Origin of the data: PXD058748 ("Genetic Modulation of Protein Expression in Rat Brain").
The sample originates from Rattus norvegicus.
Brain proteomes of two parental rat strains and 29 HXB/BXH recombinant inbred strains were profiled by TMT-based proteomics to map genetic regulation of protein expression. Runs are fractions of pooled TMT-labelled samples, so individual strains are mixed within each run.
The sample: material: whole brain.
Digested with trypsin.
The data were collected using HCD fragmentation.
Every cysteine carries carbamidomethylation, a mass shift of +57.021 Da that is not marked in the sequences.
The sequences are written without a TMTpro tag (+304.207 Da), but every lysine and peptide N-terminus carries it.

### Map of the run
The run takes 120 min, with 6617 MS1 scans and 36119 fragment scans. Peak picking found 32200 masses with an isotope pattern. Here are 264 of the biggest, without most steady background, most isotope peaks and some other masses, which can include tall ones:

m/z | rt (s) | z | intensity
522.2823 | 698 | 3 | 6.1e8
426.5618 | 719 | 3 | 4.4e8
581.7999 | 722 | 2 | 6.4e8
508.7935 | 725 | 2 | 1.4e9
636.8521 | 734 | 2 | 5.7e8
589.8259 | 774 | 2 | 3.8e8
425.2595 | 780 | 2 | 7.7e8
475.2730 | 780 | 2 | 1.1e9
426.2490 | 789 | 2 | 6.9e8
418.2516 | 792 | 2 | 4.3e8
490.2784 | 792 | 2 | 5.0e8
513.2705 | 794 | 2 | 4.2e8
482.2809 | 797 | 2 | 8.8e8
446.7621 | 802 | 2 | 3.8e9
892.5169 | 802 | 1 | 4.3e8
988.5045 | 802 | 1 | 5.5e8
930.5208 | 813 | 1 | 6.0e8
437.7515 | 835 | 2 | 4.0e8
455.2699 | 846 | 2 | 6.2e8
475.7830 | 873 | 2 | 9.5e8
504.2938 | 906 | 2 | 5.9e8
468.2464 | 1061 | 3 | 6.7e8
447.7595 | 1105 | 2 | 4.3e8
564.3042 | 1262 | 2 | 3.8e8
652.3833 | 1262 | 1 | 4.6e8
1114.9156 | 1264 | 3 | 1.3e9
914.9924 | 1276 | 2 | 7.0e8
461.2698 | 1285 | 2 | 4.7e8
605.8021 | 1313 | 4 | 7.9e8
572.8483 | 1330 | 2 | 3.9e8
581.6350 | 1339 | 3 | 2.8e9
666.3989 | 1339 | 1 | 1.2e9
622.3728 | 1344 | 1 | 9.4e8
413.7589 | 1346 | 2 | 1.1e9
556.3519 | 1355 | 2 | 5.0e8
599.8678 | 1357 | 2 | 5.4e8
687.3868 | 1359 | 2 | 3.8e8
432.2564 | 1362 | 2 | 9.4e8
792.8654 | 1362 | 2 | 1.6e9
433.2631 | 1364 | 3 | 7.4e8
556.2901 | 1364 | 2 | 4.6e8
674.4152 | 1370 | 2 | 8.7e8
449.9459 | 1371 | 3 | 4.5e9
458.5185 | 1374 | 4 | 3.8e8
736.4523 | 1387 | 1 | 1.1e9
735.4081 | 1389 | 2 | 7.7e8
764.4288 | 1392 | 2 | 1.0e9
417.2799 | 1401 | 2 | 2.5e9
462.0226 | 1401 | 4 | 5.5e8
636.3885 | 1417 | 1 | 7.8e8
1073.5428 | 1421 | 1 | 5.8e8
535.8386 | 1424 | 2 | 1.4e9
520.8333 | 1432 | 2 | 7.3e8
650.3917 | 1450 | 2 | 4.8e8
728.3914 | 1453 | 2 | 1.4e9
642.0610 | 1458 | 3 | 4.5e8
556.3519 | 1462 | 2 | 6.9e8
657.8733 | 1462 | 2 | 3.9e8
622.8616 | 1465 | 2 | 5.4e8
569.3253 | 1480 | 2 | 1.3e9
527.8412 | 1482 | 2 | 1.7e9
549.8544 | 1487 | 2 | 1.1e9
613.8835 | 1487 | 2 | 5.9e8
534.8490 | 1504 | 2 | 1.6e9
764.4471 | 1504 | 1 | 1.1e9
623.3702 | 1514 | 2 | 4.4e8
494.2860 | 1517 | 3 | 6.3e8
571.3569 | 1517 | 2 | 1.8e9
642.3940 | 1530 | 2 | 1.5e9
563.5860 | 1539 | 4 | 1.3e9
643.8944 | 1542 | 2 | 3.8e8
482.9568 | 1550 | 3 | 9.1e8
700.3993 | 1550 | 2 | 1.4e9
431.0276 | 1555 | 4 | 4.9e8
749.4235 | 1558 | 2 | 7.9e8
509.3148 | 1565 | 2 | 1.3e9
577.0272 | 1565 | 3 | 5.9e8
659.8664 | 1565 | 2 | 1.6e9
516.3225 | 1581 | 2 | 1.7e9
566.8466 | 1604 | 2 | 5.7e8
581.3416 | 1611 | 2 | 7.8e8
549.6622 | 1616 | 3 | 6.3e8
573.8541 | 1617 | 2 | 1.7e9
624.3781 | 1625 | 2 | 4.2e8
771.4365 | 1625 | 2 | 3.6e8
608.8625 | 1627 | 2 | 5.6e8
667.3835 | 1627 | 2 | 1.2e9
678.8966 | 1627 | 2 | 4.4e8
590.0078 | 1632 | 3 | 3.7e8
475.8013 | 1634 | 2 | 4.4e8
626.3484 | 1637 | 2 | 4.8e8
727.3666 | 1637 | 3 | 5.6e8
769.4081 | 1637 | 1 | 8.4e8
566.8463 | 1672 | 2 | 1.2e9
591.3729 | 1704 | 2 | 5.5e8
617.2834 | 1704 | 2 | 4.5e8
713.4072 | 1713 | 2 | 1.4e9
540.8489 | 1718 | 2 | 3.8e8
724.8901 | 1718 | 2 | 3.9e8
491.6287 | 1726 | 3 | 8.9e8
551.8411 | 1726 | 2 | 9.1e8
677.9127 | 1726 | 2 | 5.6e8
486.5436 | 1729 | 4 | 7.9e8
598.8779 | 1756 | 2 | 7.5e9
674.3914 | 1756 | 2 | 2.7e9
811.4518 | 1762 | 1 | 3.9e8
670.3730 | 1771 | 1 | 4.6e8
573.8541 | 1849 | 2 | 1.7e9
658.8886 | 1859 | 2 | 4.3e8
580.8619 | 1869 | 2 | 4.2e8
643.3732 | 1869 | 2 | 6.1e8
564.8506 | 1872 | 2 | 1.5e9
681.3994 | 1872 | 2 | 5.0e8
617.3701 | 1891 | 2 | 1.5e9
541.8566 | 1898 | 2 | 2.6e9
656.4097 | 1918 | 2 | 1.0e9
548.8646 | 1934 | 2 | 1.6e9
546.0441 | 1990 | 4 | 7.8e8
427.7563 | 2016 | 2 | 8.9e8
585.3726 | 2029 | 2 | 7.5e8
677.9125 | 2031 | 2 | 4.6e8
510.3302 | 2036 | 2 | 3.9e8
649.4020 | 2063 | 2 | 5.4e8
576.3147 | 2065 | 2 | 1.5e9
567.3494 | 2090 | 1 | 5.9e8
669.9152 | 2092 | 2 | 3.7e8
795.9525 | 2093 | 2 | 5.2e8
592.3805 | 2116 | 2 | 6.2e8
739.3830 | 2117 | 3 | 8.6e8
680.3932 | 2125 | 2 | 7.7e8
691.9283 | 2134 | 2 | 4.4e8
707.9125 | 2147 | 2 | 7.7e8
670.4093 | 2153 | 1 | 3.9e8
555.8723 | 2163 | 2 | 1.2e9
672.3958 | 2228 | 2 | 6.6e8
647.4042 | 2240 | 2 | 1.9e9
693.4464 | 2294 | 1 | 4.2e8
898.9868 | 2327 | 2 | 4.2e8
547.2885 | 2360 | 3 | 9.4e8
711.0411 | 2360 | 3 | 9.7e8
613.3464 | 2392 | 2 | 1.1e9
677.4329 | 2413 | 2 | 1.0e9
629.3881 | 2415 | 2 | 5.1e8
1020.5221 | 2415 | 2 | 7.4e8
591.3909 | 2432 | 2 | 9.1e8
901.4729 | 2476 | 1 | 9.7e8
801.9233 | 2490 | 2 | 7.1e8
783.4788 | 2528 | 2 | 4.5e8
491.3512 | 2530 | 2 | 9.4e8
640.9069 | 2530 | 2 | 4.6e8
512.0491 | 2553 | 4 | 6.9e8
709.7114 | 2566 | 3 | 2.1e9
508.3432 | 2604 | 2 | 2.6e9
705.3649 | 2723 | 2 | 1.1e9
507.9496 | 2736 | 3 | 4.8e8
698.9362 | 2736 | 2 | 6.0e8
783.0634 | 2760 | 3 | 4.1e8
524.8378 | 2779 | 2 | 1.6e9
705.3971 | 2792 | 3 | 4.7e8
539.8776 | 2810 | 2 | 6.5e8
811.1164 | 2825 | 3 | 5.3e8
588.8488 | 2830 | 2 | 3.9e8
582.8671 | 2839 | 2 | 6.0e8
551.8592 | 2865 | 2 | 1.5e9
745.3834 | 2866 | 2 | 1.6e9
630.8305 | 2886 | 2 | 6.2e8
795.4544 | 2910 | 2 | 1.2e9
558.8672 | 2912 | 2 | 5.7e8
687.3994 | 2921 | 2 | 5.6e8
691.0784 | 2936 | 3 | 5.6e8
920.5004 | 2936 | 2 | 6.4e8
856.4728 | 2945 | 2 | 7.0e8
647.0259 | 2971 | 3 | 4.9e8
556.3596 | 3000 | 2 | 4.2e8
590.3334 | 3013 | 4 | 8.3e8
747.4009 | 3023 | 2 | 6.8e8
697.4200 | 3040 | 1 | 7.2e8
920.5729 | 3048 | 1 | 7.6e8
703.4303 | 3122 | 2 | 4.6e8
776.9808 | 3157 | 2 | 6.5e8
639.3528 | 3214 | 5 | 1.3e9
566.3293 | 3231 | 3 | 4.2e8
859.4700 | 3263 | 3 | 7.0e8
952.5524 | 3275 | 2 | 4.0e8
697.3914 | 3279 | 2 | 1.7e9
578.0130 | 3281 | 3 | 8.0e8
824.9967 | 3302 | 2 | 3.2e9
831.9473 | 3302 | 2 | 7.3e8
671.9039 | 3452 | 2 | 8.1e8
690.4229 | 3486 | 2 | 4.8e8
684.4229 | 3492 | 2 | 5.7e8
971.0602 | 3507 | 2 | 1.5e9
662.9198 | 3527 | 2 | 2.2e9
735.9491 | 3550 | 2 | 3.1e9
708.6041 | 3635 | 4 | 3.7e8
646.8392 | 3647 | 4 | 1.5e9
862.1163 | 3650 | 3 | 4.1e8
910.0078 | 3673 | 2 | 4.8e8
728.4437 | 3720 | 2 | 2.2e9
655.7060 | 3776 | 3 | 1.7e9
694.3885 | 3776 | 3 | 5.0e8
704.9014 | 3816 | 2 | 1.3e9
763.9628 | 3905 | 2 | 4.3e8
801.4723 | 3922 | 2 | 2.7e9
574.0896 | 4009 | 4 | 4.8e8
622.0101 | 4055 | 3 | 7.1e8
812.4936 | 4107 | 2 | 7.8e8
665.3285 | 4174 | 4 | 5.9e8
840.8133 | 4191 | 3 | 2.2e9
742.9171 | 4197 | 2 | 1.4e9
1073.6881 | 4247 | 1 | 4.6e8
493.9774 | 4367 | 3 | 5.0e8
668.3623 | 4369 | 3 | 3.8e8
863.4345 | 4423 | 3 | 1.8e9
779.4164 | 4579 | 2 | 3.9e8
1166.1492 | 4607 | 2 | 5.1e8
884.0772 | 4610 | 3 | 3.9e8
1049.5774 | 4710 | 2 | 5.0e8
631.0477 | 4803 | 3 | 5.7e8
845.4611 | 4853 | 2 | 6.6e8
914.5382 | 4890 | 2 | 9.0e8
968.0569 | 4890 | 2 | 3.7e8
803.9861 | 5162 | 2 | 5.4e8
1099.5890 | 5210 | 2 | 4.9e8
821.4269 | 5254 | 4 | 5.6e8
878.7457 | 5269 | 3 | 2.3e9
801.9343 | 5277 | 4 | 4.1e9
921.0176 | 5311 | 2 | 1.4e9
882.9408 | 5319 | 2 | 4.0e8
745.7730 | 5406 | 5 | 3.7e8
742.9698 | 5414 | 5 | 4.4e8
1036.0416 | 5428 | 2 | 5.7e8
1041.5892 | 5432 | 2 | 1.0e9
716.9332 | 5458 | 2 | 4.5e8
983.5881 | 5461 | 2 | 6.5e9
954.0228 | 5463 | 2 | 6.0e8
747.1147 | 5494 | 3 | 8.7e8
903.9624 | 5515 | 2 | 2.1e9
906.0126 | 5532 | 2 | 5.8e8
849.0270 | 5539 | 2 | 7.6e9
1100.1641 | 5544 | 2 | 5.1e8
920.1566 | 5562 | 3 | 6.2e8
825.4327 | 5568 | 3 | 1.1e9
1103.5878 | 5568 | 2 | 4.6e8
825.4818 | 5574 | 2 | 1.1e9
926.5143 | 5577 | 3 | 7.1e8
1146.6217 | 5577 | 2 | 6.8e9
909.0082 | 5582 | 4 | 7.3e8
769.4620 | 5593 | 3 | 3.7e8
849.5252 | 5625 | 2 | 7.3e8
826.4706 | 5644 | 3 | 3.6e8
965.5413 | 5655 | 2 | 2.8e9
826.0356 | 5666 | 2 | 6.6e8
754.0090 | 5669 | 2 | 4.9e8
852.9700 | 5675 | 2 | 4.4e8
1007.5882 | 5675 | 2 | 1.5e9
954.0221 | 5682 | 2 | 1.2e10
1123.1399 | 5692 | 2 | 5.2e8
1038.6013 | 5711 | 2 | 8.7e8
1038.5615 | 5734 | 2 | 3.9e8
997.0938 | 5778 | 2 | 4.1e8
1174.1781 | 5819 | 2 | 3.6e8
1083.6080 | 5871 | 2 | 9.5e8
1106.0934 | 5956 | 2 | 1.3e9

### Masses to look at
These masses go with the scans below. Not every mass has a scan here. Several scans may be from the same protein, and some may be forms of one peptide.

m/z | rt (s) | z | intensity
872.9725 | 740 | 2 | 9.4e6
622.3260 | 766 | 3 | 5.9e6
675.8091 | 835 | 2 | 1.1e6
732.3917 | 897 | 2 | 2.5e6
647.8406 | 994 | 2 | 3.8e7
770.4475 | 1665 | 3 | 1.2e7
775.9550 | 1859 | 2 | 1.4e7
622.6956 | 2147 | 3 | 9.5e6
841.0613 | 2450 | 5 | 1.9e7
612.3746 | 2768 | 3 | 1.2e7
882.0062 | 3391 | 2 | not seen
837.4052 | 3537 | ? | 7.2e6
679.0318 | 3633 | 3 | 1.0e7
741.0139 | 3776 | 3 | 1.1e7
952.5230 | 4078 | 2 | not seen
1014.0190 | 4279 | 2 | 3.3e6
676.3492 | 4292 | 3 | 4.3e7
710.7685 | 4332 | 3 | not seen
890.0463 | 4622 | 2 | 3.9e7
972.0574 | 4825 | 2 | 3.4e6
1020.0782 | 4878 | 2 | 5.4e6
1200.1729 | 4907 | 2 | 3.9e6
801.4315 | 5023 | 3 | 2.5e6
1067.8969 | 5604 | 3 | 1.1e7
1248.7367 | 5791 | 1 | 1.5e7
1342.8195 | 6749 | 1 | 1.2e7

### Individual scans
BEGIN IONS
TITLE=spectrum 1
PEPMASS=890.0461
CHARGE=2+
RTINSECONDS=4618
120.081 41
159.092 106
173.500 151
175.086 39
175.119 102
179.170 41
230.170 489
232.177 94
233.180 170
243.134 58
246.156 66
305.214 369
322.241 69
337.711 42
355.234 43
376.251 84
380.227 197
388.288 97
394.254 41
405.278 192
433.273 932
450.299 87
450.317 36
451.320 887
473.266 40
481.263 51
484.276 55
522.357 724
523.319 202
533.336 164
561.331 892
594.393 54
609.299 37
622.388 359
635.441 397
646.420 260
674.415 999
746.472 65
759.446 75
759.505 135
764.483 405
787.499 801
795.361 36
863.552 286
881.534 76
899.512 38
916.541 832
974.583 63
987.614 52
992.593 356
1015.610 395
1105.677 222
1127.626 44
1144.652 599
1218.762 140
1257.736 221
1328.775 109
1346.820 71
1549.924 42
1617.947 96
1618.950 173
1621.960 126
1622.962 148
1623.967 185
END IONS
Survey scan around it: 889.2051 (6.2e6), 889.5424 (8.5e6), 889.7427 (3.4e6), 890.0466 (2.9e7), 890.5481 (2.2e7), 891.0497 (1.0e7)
Fragment assignments: 243.13 [internal-IE], 305.21 [cleaved tag], 355.23 [internal-QLI], 405.28 [a1], 433.27 [b1], 451.32 [y1], 484.28 [internal-QLIE], 522.36 [y2], 533.34 [a2], 561.33 [b2], 635.44 [y3], 646.42 [a3], 674.42 [b3], 746.47 [y4-18], 759.51 [a4], 764.48 [y4], 787.50 [b4], 863.55 [y5], 881.53 [precursor-17(2+)], 899.51 [b5-17], 916.54 [b5], 974.58 [y6-18], 987.61 [a6], 992.59 [y6], 1015.61 [b6], 1105.68 [y7], 1127.63 [b7-17], 1144.65 [b7], 1218.76 [y8], 1257.74 [b8], 1328.78 [b9], 1346.82 [y9]
Call: QQLIEVEIAK
Reliability: 99%
Not ruled out: none in contention
From: MTCL family member 3 (Mtcl3, A0ABK0L8H3)

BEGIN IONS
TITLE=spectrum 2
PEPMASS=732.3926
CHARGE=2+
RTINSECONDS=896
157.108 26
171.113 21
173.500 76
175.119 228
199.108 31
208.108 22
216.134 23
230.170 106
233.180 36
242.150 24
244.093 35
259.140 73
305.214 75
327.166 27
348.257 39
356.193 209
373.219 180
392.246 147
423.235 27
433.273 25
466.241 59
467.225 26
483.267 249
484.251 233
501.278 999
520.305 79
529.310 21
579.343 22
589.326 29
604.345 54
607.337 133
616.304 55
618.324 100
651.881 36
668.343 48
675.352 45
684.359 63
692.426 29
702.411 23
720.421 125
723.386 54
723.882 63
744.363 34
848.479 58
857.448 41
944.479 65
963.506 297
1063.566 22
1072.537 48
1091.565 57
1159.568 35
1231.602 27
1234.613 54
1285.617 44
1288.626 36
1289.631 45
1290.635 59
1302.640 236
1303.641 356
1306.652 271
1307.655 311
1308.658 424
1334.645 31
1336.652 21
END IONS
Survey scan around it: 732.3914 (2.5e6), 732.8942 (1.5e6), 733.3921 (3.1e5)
Fragment assignments: 157.11 [y1-18], 171.11 [internal-PT-28], 175.12 [y1], 199.11 [internal-PT], 242.15 [internal-LQ], 244.09 [internal-QD], 259.14 [y2-17], 305.21 [cleaved tag], 327.17 [internal-QPT], 356.19 [y3-17], 373.22 [y3], 392.25 [b1], 483.27 [y4-18], 484.25 [y4-17], 501.28 [y4], 520.31 [b2], 579.34 [a3], 589.33 [b3-18], 607.34 [b3], 616.30 [y5], 692.43 [a4], 702.41 [b4-18], 720.42 [b4], 723.39 [precursor-18(2+)], 723.88 [precursor-17(2+)], 744.36 [y6], 848.48 [b5], 857.45 [y7], 944.48 [y8], 963.51 [b6], 1063.57 [a7], 1072.54 [y9], 1091.57 [b7]
Call: SQSLQDQPTR
Reliability: 99%
Not ruled out: none in contention
From: non-specific serine/threonine protein kinase (Mink1, A0A0G2JV77)

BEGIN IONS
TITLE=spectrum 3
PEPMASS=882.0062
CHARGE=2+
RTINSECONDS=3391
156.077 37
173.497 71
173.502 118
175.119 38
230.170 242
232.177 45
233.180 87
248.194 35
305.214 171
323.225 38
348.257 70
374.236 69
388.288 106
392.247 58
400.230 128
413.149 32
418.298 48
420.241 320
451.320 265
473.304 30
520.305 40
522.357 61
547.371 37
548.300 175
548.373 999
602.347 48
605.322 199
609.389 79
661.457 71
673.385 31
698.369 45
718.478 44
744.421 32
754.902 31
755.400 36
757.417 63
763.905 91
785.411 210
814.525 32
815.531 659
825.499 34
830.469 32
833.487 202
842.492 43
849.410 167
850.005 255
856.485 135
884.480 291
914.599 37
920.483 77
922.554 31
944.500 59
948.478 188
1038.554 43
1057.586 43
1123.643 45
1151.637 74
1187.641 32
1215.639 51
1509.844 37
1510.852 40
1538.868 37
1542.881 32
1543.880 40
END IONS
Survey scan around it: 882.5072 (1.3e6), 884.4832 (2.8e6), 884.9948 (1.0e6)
Fragment assignments: 305.21 [cleaved tag], 392.25 [a1], 420.24 [b1], 451.32 [y1], 520.31 [a2], 548.30 [b2], 548.37 [y2], 605.32 [b3], 661.46 [y3], 718.48 [y4], 785.41 [b5-64], 815.53 [y5], 849.41 [b5], 850.01 [precursor-64(2+)], 884.48 [b6-64], 914.60 [y6], 920.48 [a6], 948.48 [b6], 1038.55 [b8-64], 1151.64 [b9-64], 1187.64 [a9], 1215.64 [b9]
Call: DQGPM[Oxidation]VPGLPK
Reliability: 99%
Not ruled out: none in contention
From: Microtubule-associated protein 6 (Map6, Q63560)

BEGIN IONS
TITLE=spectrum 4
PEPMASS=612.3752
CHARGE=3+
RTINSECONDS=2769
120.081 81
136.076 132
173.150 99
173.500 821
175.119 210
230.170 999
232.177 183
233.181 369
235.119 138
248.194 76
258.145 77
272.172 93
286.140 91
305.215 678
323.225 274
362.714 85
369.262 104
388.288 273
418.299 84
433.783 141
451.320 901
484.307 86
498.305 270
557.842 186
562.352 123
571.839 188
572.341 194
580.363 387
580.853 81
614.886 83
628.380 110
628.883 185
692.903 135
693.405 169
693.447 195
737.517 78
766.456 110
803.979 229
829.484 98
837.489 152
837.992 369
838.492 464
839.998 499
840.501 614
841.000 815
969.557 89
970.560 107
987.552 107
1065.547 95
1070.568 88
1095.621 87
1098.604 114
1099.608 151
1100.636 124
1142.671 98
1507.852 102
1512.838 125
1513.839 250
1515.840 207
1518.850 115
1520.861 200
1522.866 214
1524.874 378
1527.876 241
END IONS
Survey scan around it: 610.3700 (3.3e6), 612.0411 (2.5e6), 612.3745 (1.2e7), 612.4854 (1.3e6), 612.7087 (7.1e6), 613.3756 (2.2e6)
Fragment assignments: 120.08 [imm(F)], 305.22 [cleaved tag], 369.26 [b1(2+)], 433.78 [b2(2+)], 451.32 [y1], 498.31 [b3(2+)], 562.35 [y2-18], 571.84 [b4(2+)], 572.34 [b4(2+) iso1], 580.36 [y2], 628.38 [b5(2+)], 692.90 [b6(2+)], 693.41 [b6(2+) iso1], 693.45 [y3], 737.52 [b1], 969.56 [y5], 970.56 [y5 iso1], 1098.60 [y6], 1099.61 [y6 iso1], 1142.67 [b4]
Call: KEEFIEK
Reliability: 99%
Not ruled out: none in contention
From: Coiled coil domain containing 88A (Ccdc88a, A0ABK0LW68)

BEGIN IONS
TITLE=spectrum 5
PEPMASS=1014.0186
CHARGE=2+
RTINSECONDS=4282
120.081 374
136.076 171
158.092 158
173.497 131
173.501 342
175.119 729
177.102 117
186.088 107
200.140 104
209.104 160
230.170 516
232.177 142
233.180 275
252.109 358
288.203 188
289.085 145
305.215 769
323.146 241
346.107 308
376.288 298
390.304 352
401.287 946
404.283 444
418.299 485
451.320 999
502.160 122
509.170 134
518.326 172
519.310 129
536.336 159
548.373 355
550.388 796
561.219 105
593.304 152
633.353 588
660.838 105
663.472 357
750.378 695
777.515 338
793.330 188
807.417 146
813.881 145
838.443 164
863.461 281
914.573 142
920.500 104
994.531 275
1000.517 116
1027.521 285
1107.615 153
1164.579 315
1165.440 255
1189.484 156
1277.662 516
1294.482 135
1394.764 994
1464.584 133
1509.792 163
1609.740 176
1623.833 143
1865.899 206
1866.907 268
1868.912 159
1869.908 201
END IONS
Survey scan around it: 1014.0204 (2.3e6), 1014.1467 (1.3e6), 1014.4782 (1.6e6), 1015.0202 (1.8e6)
Fragment assignments: 136.08 [imm(Y)], 158.09 [y1-17], 175.12 [y1], 288.20 [y2], 305.22 [cleaved tag], 323.15 [internal-HGQ], 390.30 [a1], 401.29 [y3], 418.30 [b1], 593.30 [b8(2+)], 750.38 [b4], 813.88 [b11(2+)], 863.46 [b5], 1000.52 [b6], 1027.52 [y8], 1164.58 [y9], 1277.66 [y10], 1609.74 [y13]
Call: ICGDIHGQYYDLLR
Reliability: 99%
Not ruled out: none in contention
From: Serine/threonine-protein phosphatase PP1-alpha catalytic subunit (Ppp1ca, P62138) (or a close relative)

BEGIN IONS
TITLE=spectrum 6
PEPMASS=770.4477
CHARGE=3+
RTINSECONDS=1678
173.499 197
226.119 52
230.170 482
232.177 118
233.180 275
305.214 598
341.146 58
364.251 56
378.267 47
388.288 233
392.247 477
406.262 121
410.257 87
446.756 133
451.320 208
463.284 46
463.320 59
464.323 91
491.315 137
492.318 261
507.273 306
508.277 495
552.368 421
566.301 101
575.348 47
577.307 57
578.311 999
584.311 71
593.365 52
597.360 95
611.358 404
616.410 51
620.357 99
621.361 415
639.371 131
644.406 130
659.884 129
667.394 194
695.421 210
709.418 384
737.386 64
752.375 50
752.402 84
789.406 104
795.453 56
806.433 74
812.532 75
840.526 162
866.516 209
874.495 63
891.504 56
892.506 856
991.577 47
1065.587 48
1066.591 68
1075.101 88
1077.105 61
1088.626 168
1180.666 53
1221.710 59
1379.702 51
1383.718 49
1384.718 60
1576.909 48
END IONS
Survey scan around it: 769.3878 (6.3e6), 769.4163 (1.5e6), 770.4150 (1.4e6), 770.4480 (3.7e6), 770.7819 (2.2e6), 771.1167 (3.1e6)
Fragment assignments: 226.12 [internal-PQ], 305.21 [cleaved tag], 341.15 [internal-PQD], 378.27 [a1], 406.26 [b1], 446.76 [y5(2+)], 451.32 [y1], 463.28 [b2], 552.37 [y2], 578.31 [b3], 611.36 [b6(2+)], 644.41 [internal-PNK], 659.88 [b7(2+)], 667.39 [y3], 709.42 [b8(2+)], 789.41 [b5], 795.45 [y4], 840.53 [internal-PNKPV], 866.52 [y10(2+)], 874.50 [y5-18], 892.51 [y5], 991.58 [y6], 1088.63 [y7], 1221.71 [b6]
Call: TGDPNKPVPQDTK
Reliability: 99%
Not ruled out: none in contention
From: Neuroligin-3 (Nlgn3, Q62889)

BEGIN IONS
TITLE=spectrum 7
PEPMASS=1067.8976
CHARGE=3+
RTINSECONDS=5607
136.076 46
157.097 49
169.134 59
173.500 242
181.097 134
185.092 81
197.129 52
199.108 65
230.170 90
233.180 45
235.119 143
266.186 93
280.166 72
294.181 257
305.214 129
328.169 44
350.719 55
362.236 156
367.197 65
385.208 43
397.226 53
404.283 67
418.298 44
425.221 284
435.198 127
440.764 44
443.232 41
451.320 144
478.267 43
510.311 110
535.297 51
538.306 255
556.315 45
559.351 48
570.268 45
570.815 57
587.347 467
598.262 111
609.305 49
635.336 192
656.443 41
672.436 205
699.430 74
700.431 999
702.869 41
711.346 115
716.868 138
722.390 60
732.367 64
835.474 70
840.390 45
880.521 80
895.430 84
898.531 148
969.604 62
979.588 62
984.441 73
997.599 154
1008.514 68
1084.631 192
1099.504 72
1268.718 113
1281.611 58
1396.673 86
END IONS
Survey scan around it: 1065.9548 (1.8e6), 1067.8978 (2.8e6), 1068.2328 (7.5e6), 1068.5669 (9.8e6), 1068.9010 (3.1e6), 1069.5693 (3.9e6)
Fragment assignments: 136.08 [imm(Y)], 185.09 [y2-18], 294.18 [internal-PPV], 305.21 [cleaved tag], 328.17 [internal-PVM], 362.24 [b1], 385.21 [internal-PTVS], 425.22 [internal-PPVM], 435.20 [internal-PHAE], 443.23 [internal-MIPT], 478.27 [internal-PSPPV], 538.31 [internal-PPVMI], 559.35 [a3], 587.35 [b3], 598.26 [internal-PHAEY], 609.31 [internal-PSPPVM], 672.44 [a4], 700.43 [b4], 711.35 [internal-PHAEYI], 880.52 [b6-18], 898.53 [b6], 969.60 [a7], 979.59 [b7-18], 984.44 [y9-18], 997.60 [b7], 1084.63 [b8], 1099.50 [y10], 1268.72 [b10], 1281.61 [y12-18], 1396.67 [y13]
Call: GPQLPTVSPSPPVMIPTVPHAEYIEGSP
Reliability: 90%
Not ruled out: none in contention
From: Microtubule-associated protein 6 (Map6, Q63560)

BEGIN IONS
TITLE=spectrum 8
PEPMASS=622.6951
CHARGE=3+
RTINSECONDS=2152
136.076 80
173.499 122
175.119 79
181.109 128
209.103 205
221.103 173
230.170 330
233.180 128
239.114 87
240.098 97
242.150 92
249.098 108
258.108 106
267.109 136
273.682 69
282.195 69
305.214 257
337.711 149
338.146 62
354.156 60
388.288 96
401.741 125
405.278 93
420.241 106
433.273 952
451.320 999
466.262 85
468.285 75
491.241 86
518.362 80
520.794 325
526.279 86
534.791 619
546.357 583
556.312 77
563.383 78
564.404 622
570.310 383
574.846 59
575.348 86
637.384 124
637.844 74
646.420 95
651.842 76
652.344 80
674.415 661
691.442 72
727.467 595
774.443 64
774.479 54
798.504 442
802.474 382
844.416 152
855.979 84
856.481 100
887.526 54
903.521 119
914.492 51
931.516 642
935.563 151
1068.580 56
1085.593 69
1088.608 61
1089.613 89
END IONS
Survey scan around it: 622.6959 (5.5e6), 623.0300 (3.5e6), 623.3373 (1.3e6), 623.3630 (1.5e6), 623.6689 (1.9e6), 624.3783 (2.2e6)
Fragment assignments: 136.08 [imm(Y)], 181.11 [internal-HA-28], 209.10 [internal-HA], 239.11 [internal-EH-28], 240.10 [internal-QE-18], 242.15 [internal-LQ], 249.10 [internal-EH-18], 258.11 [internal-QE], 267.11 [internal-EH], 305.21 [cleaved tag], 338.15 [internal-EHA], 405.28 [a1], 433.27 [b1], 451.32 [y1], 468.29 [y5(2+)], 518.36 [a2], 526.28 [b6-17(2+)], 534.79 [b6(2+)], 546.36 [b2], 564.40 [y2], 570.31 [b7(2+)], 646.42 [a3], 651.84 [b8(2+)], 652.34 [b8(2+) iso1], 674.42 [b3], 727.47 [y3], 774.48 [a4], 798.50 [y4], 802.47 [b4], 903.52 [a5], 914.49 [b5-17], 931.52 [b5], 935.56 [y5], 1068.58 [b6]
Call: QLQQEHAYLK
Reliability: 99%
Not ruled out: none in contention
From: non-specific serine/threonine protein kinase (Mink1, A0A0G2JV77)

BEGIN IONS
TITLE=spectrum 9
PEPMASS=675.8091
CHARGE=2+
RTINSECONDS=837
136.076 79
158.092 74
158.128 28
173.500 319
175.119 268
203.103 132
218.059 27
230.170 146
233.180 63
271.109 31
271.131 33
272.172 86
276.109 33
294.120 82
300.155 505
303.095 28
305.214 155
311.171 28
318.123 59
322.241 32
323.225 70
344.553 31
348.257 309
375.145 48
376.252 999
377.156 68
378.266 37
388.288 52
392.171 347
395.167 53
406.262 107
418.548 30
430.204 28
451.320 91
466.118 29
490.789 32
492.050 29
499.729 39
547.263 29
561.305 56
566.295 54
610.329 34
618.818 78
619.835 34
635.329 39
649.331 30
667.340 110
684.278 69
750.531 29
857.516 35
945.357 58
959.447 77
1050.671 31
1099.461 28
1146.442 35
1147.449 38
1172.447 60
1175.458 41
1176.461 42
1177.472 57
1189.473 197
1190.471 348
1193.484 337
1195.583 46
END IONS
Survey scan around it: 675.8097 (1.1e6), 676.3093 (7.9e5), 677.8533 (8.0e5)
Fragment assignments: 136.08 [imm(Y)], 158.09 [y1-17], 175.12 [y1], 305.21 [cleaved tag], 318.12 [y2-17], 375.15 [y3-17], 378.27 [a1], 392.17 [y3], 406.26 [b1], 566.30 [b2], 649.33 [b3-18], 667.34 [b3], 684.28 [y5], 945.36 [y7], 959.45 [b5]
Call: TCTYEGCR
Reliability: 95%
Not ruled out: none in contention
From: Similar to regulatory factor X-associated protein (LOC499617, A6JVD9)

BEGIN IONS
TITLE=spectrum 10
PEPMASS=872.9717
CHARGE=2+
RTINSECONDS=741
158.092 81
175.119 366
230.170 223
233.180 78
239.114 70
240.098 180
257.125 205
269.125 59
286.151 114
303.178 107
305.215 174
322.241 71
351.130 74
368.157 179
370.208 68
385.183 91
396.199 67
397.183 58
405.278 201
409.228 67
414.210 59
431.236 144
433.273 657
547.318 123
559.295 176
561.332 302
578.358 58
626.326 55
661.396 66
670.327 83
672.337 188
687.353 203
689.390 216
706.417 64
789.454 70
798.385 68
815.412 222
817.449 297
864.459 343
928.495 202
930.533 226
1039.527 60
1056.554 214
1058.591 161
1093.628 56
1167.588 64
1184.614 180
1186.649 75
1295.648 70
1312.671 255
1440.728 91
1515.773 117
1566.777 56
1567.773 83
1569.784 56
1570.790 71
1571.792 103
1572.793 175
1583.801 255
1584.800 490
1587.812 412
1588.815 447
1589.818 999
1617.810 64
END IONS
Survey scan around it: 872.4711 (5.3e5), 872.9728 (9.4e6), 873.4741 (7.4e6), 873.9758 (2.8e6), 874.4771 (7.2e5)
Fragment assignments: 158.09 [y1-17], 175.12 [y1], 257.13 [internal-QQ], 286.15 [y2-17], 303.18 [y2], 305.22 [cleaved tag], 370.21 [internal-QQL], 385.18 [internal-QQQ], 405.28 [a1], 414.21 [y3-17], 431.24 [y3], 433.27 [b1], 559.30 [y4], 561.33 [b2], 661.40 [a3], 670.33 [y5-17], 687.35 [y5], 689.39 [b3], 789.45 [a4], 798.39 [y6-17], 815.41 [y6], 817.45 [b4], 864.46 [precursor-17(2+)], 928.50 [y7], 930.53 [b5], 1039.53 [y8-17], 1056.55 [y8], 1058.59 [b6], 1167.59 [y9-17], 1184.61 [y9], 1186.65 [b7], 1295.65 [y10-17], 1312.67 [y10]
Call: QQQQLQQQQQR
Reliability: 99%
Not ruled out: none in contention
From: non-specific serine/threonine protein kinase (Mink1, A0A0G2JV77)

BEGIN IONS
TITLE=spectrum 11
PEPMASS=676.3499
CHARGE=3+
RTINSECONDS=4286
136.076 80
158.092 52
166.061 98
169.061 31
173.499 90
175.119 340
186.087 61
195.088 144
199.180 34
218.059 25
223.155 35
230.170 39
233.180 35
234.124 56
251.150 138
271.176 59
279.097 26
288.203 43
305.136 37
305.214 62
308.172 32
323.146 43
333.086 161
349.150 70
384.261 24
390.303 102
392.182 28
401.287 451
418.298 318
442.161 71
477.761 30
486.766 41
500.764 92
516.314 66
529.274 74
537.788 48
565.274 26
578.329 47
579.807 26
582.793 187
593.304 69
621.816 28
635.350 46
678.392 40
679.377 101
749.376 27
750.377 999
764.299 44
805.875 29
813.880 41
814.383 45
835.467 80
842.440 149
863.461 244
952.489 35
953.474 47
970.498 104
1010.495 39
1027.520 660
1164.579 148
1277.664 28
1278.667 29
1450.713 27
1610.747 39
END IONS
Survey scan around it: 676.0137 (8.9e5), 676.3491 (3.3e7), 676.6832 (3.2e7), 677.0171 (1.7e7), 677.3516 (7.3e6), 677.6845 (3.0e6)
The same neutral mass as scan 5, in a different charge state and at about the same time. Shared peaks include scan 5's b8(2+), b11(2+), y1, y2, y3, y8, y9 and y10.
Fragment assignments: 136.08 [imm(Y)], 158.09 [y1-17], 175.12 [y1], 186.09 [internal-GQ], 195.09 [internal-HG], 218.06 [internal-CG], 223.16 [internal-IH-28], 251.15 [internal-IH], 271.18 [y2-17], 279.10 [internal-YD], 288.20 [y2], 305.21 [cleaved tag], 308.17 [internal-IHG], 323.15 [internal-HGQ], 333.09 [internal-CGD], 349.15 [internal-GQY], 384.26 [y3-17], 390.30 [a1], 392.18 [internal-YDL], 401.29 [y3], 418.30 [b1], 442.16 [internal-YYD], 500.76 [b6(2+)], 516.31 [y4], 529.27 [b7(2+)], 578.33 [b2], 582.79 [y9(2+)], 593.30 [b8(2+)], 635.35 [b3], 679.38 [y5], 750.38 [b4], 813.88 [b11(2+)], 814.38 [b11(2+) iso1], 835.47 [a5], 842.44 [y6], 863.46 [b5], 952.49 [y7-18], 953.47 [y7-17], 970.50 [y7], 1010.50 [y8-17], 1027.52 [y8], 1164.58 [y9], 1277.66 [y10], 1278.67 [y10 iso1]
Call: ICGDIHGQYYDLLR
Reliability: 99%
Not ruled out: none in contention
From: Serine/threonine-protein phosphatase PP1-alpha catalytic subunit (Ppp1ca, P62138) (or a close relative)

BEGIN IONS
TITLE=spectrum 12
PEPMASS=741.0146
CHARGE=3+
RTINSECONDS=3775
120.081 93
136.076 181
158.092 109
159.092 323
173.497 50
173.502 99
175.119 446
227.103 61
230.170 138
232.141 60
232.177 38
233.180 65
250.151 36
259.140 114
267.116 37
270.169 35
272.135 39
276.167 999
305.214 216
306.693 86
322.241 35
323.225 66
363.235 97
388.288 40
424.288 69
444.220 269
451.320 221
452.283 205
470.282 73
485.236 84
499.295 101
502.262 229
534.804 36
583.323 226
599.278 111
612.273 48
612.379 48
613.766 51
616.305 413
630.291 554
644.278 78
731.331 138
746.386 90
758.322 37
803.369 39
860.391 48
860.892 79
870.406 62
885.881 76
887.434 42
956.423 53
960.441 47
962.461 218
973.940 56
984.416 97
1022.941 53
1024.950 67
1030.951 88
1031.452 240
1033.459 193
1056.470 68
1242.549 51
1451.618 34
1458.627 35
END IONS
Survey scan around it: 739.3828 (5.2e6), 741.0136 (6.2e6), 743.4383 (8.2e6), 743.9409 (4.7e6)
Fragment assignments: 120.08 [imm(F)], 136.08 [imm(Y)], 158.09 [y1-17], 159.09 [imm(W)], 175.12 [y1], 227.10 [internal-PE], 259.14 [y2-17], 272.14 [internal-DR], 276.17 [y2], 305.21 [cleaved tag], 424.29 [a1], 444.22 [y7(2+)], 452.28 [b1], 485.24 [y4-17], 502.26 [y4], 583.32 [b2], 599.28 [y5-17], 616.31 [y5], 630.29 [y10(2+)], 731.33 [y6], 746.39 [b3], 803.37 [b10(2+)], 860.39 [b11(2+)], 860.89 [b11(2+) iso1], 870.41 [y7-17], 887.43 [y7], 962.46 [b5], 1056.47 [y9-17], 1242.55 [y10-17], 1458.63 [y12-17]
Call: FMYTDWADRDNPETR
Reliability: 99%
Not ruled out: none in contention
From: Neuroligin-3 (Nlgn3, Q62889)

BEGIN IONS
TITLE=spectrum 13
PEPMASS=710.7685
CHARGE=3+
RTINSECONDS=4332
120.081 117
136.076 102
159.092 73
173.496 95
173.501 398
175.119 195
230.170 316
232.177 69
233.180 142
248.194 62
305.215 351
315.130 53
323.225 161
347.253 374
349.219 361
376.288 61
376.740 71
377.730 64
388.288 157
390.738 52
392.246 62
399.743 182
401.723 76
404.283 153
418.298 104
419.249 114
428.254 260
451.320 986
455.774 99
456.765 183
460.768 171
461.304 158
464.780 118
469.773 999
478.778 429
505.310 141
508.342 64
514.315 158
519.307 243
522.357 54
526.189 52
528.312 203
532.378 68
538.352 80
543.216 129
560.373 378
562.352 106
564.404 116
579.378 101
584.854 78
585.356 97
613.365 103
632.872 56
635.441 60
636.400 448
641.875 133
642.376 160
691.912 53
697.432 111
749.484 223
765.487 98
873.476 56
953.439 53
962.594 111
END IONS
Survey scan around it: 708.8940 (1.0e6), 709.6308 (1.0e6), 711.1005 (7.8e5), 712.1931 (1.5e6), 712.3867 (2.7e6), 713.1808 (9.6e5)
Fragment assignments: 305.22 [cleaved tag], 349.22 [b4(2+)], 376.29 [a1], 390.74 [b5-18(2+)], 399.74 [b5(2+)], 404.28 [b1], 419.25 [b6-18(2+)], 428.25 [b6(2+)], 451.32 [y1], 461.30 [b2], 469.77 [b7-18(2+)], 478.78 [b7(2+)], 519.31 [b8-18(2+)], 528.31 [b8(2+)], 532.38 [a3], 560.37 [b3], 562.35 [y2-17], 579.38 [y2], 584.85 [b9(2+)], 585.36 [b9(2+) iso1], 613.37 [b10(2+)], 632.87 [b11-18(2+)], 636.40 [y3], 641.88 [b11(2+)], 642.38 [b11(2+) iso1], 697.43 [b4], 749.48 [y4], 962.59 [y7]
Call: VGVHTGTVLGGVLGQK
Reliability: 99%
Not ruled out: none in contention
From: Adenylate cyclase type 3 (Adcy3, P21932)

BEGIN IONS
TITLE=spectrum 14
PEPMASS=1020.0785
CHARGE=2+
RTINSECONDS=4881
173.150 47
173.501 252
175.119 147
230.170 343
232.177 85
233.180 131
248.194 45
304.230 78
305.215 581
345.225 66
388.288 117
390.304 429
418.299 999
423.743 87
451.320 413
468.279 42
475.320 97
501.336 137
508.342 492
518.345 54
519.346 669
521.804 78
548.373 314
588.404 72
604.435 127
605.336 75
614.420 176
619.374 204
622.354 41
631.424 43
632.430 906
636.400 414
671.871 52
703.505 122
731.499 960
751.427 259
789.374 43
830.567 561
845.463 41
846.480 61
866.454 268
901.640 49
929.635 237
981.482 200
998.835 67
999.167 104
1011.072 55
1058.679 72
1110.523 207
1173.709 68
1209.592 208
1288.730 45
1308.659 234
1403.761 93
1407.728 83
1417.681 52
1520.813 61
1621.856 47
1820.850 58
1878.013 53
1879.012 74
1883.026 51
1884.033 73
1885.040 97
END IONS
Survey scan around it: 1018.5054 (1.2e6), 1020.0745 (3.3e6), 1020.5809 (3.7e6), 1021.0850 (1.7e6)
Fragment assignments: 305.22 [cleaved tag], 390.30 [a1], 418.30 [b1], 451.32 [y1], 501.34 [b2-18], 508.34 [y2], 519.35 [b2], 604.44 [a3], 614.42 [b3-18], 619.37 [y3-17], 632.43 [b3], 636.40 [y3], 703.51 [a4], 731.50 [b4], 751.43 [y4], 830.57 [b5], 866.45 [y5], 901.64 [a6], 929.64 [b6], 981.48 [y6], 1011.07 [precursor-18(2+)], 1058.68 [b7], 1110.52 [y7], 1173.71 [b8], 1209.59 [y8], 1288.73 [b9], 1308.66 [y9], 1403.76 [b10], 1407.73 [y10], 1520.81 [y11], 1621.86 [y12]
Call: LTLVVVEDDDQGK
Reliability: 99%
Not ruled out: none in contention
From: Band 4.1-like protein 5 (Epb41l5, Q5FVG2)

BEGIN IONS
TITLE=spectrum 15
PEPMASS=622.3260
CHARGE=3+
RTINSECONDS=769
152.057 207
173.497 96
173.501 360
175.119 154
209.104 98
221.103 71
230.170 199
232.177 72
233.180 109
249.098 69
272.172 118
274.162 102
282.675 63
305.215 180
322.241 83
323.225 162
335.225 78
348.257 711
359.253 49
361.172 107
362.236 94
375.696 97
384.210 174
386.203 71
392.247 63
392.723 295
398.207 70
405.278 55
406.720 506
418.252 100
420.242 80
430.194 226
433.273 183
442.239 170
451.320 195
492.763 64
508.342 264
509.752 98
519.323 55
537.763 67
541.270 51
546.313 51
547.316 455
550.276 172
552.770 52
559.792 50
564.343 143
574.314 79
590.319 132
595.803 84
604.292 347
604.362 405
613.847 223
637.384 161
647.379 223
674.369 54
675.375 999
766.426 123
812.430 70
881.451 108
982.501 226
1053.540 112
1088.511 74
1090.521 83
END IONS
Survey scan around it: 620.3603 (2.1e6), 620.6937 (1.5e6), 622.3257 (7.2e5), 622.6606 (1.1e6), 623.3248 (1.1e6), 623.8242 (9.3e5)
Fragment assignments: 209.10 [internal-HA], 305.22 [cleaved tag], 362.24 [b1], 398.21 [b5-17(2+)], 405.28 [a2], 406.72 [b5(2+)], 433.27 [b2], 442.24 [b6(2+)], 451.32 [y1], 492.76 [b7(2+)], 508.34 [y2], 519.32 [a3], 541.27 [b8-18(2+)], 547.32 [b3], 550.28 [b8(2+)], 595.80 [y8(2+)], 637.38 [y3], 647.38 [a4], 675.38 [b4], 766.43 [y4], 812.43 [b5], 881.45 [y5], 982.50 [y6], 1053.54 [y7]
Call: GANQHATDEEGK
Reliability: 99%
Not ruled out: none in contention
From: Arf-GAP with coiled-coil, ANK repeat and PH domain-containing protein 2 (Acap2, Q5FVC7)

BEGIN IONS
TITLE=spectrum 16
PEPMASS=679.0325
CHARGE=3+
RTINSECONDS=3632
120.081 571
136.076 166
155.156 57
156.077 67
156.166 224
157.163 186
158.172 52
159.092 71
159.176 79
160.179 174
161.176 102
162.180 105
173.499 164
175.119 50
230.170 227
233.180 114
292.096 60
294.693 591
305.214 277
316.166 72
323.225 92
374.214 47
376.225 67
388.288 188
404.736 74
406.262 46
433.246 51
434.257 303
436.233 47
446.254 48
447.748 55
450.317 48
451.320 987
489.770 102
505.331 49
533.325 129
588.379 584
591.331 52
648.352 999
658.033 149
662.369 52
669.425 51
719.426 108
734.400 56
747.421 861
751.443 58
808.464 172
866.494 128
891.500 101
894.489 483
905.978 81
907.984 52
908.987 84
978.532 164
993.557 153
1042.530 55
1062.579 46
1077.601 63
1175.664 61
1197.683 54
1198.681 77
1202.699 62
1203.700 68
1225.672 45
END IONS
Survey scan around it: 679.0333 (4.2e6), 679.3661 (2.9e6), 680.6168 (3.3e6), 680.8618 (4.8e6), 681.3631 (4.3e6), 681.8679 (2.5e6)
Fragment assignments: 120.08 [imm(F)], 136.08 [imm(Y)], 292.10 [internal-SM[Oxidation]G], 294.69 [y2(2+)], 305.21 [cleaved tag], 376.23 [y3(2+)], 404.74 [y4(2+)], 406.26 [a1], 433.25 [internal-VFVS], 434.26 [b1], 451.32 [y1], 505.33 [a2], 533.33 [b2], 588.38 [y2], 648.35 [b3], 719.43 [a4], 747.42 [b4], 751.44 [y3], 808.46 [y4], 866.49 [a5], 891.50 [y5-64], 894.49 [b5], 978.53 [y6-64], 993.56 [b6], 1042.53 [y6], 1062.58 [b7-18], 1077.60 [y7-64]
Call: EVDVFVSM[Oxidation]GYHK
Reliability: 99%
Not ruled out: none in contention
From: Hyaluronan and proteoglycan link protein 1 (Hapln1, P03994)

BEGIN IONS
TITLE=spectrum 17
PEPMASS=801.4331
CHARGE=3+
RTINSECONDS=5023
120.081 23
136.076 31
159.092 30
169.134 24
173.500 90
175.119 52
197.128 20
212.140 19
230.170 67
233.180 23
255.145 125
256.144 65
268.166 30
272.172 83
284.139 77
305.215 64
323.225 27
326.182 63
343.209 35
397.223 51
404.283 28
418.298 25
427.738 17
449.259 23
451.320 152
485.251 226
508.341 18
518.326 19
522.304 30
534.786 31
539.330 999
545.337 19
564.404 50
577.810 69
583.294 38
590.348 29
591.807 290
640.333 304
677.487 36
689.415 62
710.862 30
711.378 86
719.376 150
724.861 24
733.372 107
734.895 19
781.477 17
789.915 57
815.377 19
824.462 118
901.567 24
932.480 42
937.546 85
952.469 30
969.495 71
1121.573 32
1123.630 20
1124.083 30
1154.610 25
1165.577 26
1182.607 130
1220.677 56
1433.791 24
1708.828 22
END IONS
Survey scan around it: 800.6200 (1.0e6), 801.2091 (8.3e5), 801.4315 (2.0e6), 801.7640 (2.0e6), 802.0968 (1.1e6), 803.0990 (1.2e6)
Fragment assignments: 136.08 [imm(Y)], 159.09 [imm(W)], 169.13 [internal-PV-28], 175.12 [y1], 197.13 [internal-PV], 255.15 [y2-17], 256.14 [internal-PW-28], 268.17 [internal-PVA], 272.17 [y2], 284.14 [internal-PW], 305.22 [cleaved tag], 326.18 [y3-17], 343.21 [y3], 397.22 [internal-PWL], 427.74 [b4(2+)], 485.25 [b5(2+)], 522.30 [y5-17], 534.79 [b6(2+)], 539.33 [y5], 545.34 [b2-17], 583.29 [b7-17(2+)], 591.81 [b7(2+)], 640.33 [b8(2+)], 711.38 [y7], 724.86 [b9-17(2+)], 733.37 [b9(2+)], 789.92 [b10(2+)], 824.46 [y8], 932.48 [b13(2+)], 937.55 [y9], 952.47 [b5-17], 969.50 [b5], 1123.63 [y10], 1154.61 [a7], 1165.58 [b7-17], 1182.61 [b7], 1220.68 [y11], 1433.79 [y13]
Call: TRYEDVNPWLLGDPVAPR
Reliability: 99%
Not ruled out: none in contention
From: Multiple inositol polyphosphate phosphatase 1 (Minpp1, O35217)

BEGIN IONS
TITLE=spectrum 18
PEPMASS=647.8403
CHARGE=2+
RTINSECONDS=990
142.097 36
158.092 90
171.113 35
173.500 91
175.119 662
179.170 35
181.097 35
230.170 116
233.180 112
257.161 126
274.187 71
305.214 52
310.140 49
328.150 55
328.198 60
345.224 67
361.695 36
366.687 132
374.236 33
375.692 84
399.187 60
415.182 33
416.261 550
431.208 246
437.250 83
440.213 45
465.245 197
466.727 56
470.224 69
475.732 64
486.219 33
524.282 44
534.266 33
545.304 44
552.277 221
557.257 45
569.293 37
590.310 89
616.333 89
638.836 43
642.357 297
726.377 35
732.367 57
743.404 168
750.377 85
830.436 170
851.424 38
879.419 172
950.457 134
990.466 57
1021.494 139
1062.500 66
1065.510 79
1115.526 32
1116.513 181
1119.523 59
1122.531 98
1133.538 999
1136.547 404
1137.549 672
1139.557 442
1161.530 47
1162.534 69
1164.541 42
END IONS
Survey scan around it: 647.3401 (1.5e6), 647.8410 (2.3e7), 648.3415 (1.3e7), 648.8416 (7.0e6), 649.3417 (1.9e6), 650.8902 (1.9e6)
Fragment assignments: 158.09 [y1-17], 175.12 [y1], 257.16 [y2-17], 274.19 [y2], 305.21 [cleaved tag], 310.14 [internal-PTE-18], 328.15 [internal-PTE], 328.20 [y3-17], 345.22 [y3], 399.19 [internal-PTEA], 415.18 [internal-SPTE], 416.26 [y4], 437.25 [a1], 465.25 [b1], 470.22 [internal-PTEAA], 524.28 [a2], 534.27 [b2-18], 545.30 [y5], 552.28 [b2], 569.29 [internal-PTEAAV], 638.84 [precursor-18(2+)], 726.38 [y7-17], 732.37 [b4-18], 743.40 [y7], 750.38 [b4], 830.44 [y8], 851.42 [a5], 879.42 [b5], 950.46 [b6], 1021.49 [b7]
Call: CSPTEAAVR
Reliability: 99%
Not ruled out: none in contention
From: Hyaluronan and proteoglycan link protein 1 (Hapln1, P03994)

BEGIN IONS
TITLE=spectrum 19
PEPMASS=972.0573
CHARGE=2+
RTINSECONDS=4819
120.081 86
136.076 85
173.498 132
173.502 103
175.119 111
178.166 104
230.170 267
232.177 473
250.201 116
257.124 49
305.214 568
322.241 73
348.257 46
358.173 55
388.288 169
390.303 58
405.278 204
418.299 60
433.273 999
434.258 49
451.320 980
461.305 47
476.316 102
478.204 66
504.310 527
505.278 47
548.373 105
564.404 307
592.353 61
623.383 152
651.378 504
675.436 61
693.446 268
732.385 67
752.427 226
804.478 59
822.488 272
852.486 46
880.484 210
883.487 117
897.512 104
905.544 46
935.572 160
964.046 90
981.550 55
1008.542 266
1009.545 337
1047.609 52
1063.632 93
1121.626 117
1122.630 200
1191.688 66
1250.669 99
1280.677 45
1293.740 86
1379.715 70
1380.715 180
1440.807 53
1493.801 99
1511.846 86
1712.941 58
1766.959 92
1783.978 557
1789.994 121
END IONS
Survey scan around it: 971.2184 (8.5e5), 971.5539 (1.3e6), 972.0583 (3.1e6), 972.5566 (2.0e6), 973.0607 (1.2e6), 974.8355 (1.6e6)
Fragment assignments: 120.08 [imm(F)], 257.12 [internal-QQ], 305.21 [cleaved tag], 358.17 [internal-TQQ], 405.28 [a1], 433.27 [b1], 451.32 [y1], 476.32 [a2], 504.31 [b2], 564.40 [y2], 623.38 [a3], 651.38 [b3], 675.44 [y3-18], 693.45 [y3], 752.43 [b4], 804.48 [y4-18], 822.49 [y4], 852.49 [a5], 880.48 [b5], 935.57 [y5], 1008.54 [b6], 1009.55 [b6 iso1], 1063.63 [y6], 1121.63 [b7], 1191.69 [y7], 1250.67 [b8], 1379.72 [b9]
Call: QAFTQQIEELK
Reliability: 99%
Not ruled out: none in contention
From: Myosin-4 (Myh4, Q29RW1) (or a close relative)

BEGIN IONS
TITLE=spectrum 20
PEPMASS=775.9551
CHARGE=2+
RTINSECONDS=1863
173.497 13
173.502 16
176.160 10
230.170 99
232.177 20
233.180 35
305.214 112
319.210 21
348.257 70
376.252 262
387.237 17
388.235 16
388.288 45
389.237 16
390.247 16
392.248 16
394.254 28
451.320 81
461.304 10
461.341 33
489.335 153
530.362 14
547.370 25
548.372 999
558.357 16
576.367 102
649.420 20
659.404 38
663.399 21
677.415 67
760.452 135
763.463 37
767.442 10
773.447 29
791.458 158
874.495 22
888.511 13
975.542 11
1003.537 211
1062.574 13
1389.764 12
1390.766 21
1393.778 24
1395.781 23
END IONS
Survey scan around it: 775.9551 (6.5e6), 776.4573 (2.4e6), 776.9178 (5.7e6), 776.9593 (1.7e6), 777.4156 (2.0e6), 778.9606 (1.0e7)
Fragment assignments: 305.21 [cleaved tag], 348.26 [a1], 376.25 [b1], 451.32 [y1], 461.34 [a2], 489.34 [b2], 530.36 [y2-18], 548.37 [y2], 558.36 [b3-18], 576.37 [b3], 649.42 [a4], 659.40 [b4-18], 663.40 [y3], 677.42 [b4], 760.45 [y4], 763.46 [a5], 767.44 [precursor-17(2+)], 773.45 [b5-18], 791.46 [b5], 874.50 [y5], 888.51 [b6], 975.54 [y6], 1003.54 [b7], 1062.57 [y7]
Call: ALSTNPDPK
Reliability: 99%
Not ruled out: none in contention
From: 3-oxoacyl-[acyl-carrier-protein] synthase, mitochondrial (Oxsm, G3V6R7)

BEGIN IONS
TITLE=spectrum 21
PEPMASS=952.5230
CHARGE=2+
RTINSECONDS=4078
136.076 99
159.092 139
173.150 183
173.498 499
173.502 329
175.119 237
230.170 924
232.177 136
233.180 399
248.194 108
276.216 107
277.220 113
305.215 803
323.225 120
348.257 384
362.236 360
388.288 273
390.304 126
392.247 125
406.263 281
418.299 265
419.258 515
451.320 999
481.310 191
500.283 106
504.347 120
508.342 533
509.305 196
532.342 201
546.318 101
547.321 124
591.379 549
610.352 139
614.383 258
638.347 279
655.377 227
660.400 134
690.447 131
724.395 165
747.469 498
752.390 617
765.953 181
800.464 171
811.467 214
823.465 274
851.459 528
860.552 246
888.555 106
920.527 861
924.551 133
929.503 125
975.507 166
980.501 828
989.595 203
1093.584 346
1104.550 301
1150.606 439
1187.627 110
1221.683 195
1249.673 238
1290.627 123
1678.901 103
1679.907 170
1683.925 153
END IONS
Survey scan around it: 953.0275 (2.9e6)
Fragment assignments: 305.22 [cleaved tag], 362.24 [b1], 451.32 [y1], 481.31 [a2], 508.34 [y2], 509.31 [b2], 591.38 [y3-64], 610.35 [a3], 638.35 [b3], 655.38 [y3], 690.45 [y4-64], 724.40 [a4], 747.47 [y5-64], 752.39 [b4], 811.47 [y5], 823.47 [a5], 851.46 [b5], 860.55 [y6-64], 920.53 [precursor-64(2+)], 924.55 [y6], 980.50 [b6], 989.60 [y7-64], 1093.58 [b7], 1150.61 [b8], 1221.68 [a9], 1249.67 [b9]
Call: GFENVELGVM[Oxidation]GK
Reliability: 99%
Not ruled out: none in contention
From: Family with sequence similarity 177, member A1 (Fam177a1, A0ABK0LN17)

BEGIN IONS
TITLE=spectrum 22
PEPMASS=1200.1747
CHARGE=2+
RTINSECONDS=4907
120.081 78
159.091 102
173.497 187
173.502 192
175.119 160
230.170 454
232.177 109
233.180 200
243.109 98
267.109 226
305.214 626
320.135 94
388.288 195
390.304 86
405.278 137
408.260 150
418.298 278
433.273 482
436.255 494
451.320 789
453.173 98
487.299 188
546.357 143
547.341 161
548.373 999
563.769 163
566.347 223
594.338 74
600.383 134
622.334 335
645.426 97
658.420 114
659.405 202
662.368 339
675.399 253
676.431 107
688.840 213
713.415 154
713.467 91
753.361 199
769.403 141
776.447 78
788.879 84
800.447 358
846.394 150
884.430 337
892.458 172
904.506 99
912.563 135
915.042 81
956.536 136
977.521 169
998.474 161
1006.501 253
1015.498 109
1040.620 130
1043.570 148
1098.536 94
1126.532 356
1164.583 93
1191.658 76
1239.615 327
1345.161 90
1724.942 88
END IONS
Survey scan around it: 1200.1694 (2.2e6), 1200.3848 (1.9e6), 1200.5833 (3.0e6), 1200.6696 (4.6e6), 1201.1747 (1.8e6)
Fragment assignments: 175.12 [y1], 305.21 [cleaved tag], 405.28 [a1], 433.27 [b1], 487.30 [y4], 546.36 [b2], 600.38 [y5], 675.40 [b3], 713.47 [y6], 776.45 [b4], 904.51 [b5], 912.56 [y8], 1040.62 [y9], 1191.66 [precursor-17(2+)], 1724.94 [y15]
Call: QLETQNNNLQAQILALQR
Reliability: 99%
Not ruled out: none in contention
From: Coiled coil domain containing 88A (Ccdc88a, A0ABK0LW68)

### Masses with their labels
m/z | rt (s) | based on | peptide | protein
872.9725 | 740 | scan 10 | QQQQLQQQQQR | Mink1
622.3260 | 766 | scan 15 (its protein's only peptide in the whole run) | GANQHATDEEGK | Acap2 (rests on one peptide)
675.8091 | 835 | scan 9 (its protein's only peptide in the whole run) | TCTYEGCR | Similar to regulatory factor X-associated protein (A6JVD9) (rests on one peptide)
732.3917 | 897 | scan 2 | SQSLQDQPTR | Mink1
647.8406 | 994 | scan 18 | CSPTEAAVR | Hapln1
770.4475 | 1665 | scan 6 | TGDPNKPVPQDTK | Nlgn3
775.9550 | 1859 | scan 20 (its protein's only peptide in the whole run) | ALSTNPDPK | Oxsm (rests on one peptide)
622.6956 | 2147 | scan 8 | QLQQEHAYLK | Mink1
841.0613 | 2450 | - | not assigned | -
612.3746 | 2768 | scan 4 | KEEFIEK | Ccdc88a
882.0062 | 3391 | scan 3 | DQGPM[Oxidation]VPGLPK | Map6
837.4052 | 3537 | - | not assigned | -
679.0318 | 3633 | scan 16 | EVDVFVSM[Oxidation]GYHK | Hapln1
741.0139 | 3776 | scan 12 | FMYTDWADRDNPETR | Nlgn3
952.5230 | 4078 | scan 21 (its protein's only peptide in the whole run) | GFENVELGVM[Oxidation]GK | Fam177a1 (rests on one peptide)
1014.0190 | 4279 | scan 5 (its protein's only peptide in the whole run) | ICGDIHGQYYDLLR | Ppp1ca (or a close relative) (rests on one peptide)
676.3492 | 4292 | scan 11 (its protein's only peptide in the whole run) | ICGDIHGQYYDLLR | Ppp1ca (or a close relative) (rests on one peptide)
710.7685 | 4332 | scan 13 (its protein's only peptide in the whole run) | VGVHTGTVLGGVLGQK | Adcy3 (rests on one peptide)
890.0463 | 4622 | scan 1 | QQLIEVEIAK | Mtcl3
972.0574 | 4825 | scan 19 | QAFTQQIEELK | Myh4 (or a close relative)
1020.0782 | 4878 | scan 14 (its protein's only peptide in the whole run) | LTLVVVEDDDQGK | Epb41l5 (rests on one peptide)
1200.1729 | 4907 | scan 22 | QLETQNNNLQAQILALQR | Ccdc88a
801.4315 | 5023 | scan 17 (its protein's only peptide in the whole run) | TRYEDVNPWLLGDPVAPR | Minpp1 (rests on one peptide)
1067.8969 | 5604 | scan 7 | GPQLPTVSPSPPVMIPTVPHAEYIEGSP | Map6
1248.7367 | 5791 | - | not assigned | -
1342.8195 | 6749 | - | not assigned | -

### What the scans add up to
- Scans 2, 8 and 10: 3 peptides of non-specific serine/threonine protein kinase (Mink1, A0A0G2JV77). These scans cover residues 371-381, 497-506 and 640-649 of its 1376 residues.
- Scans 3 and 7: 2 peptides of Microtubule-associated protein 6 (Map6, Q63560). These scans cover residues 657-667 and 925-952 of its 952 residues.
- Scans 4 and 22: 2 peptides of Coiled coil domain containing 88A (Ccdc88a, A0ABK0LW68). These scans cover residues 138-144 and 1071-1088 of its 2016 residues.
- Scans 6 and 12: 2 peptides of Neuroligin-3 (Nlgn3, Q62889). These scans cover residues 456-470 and 567-579 of its 848 residues.
- Scans 16 and 18: 2 peptides of Hyaluronan and proteoglycan link protein 1 (Hapln1, P03994). These scans cover residues 91-102 and 325-333 of its 354 residues.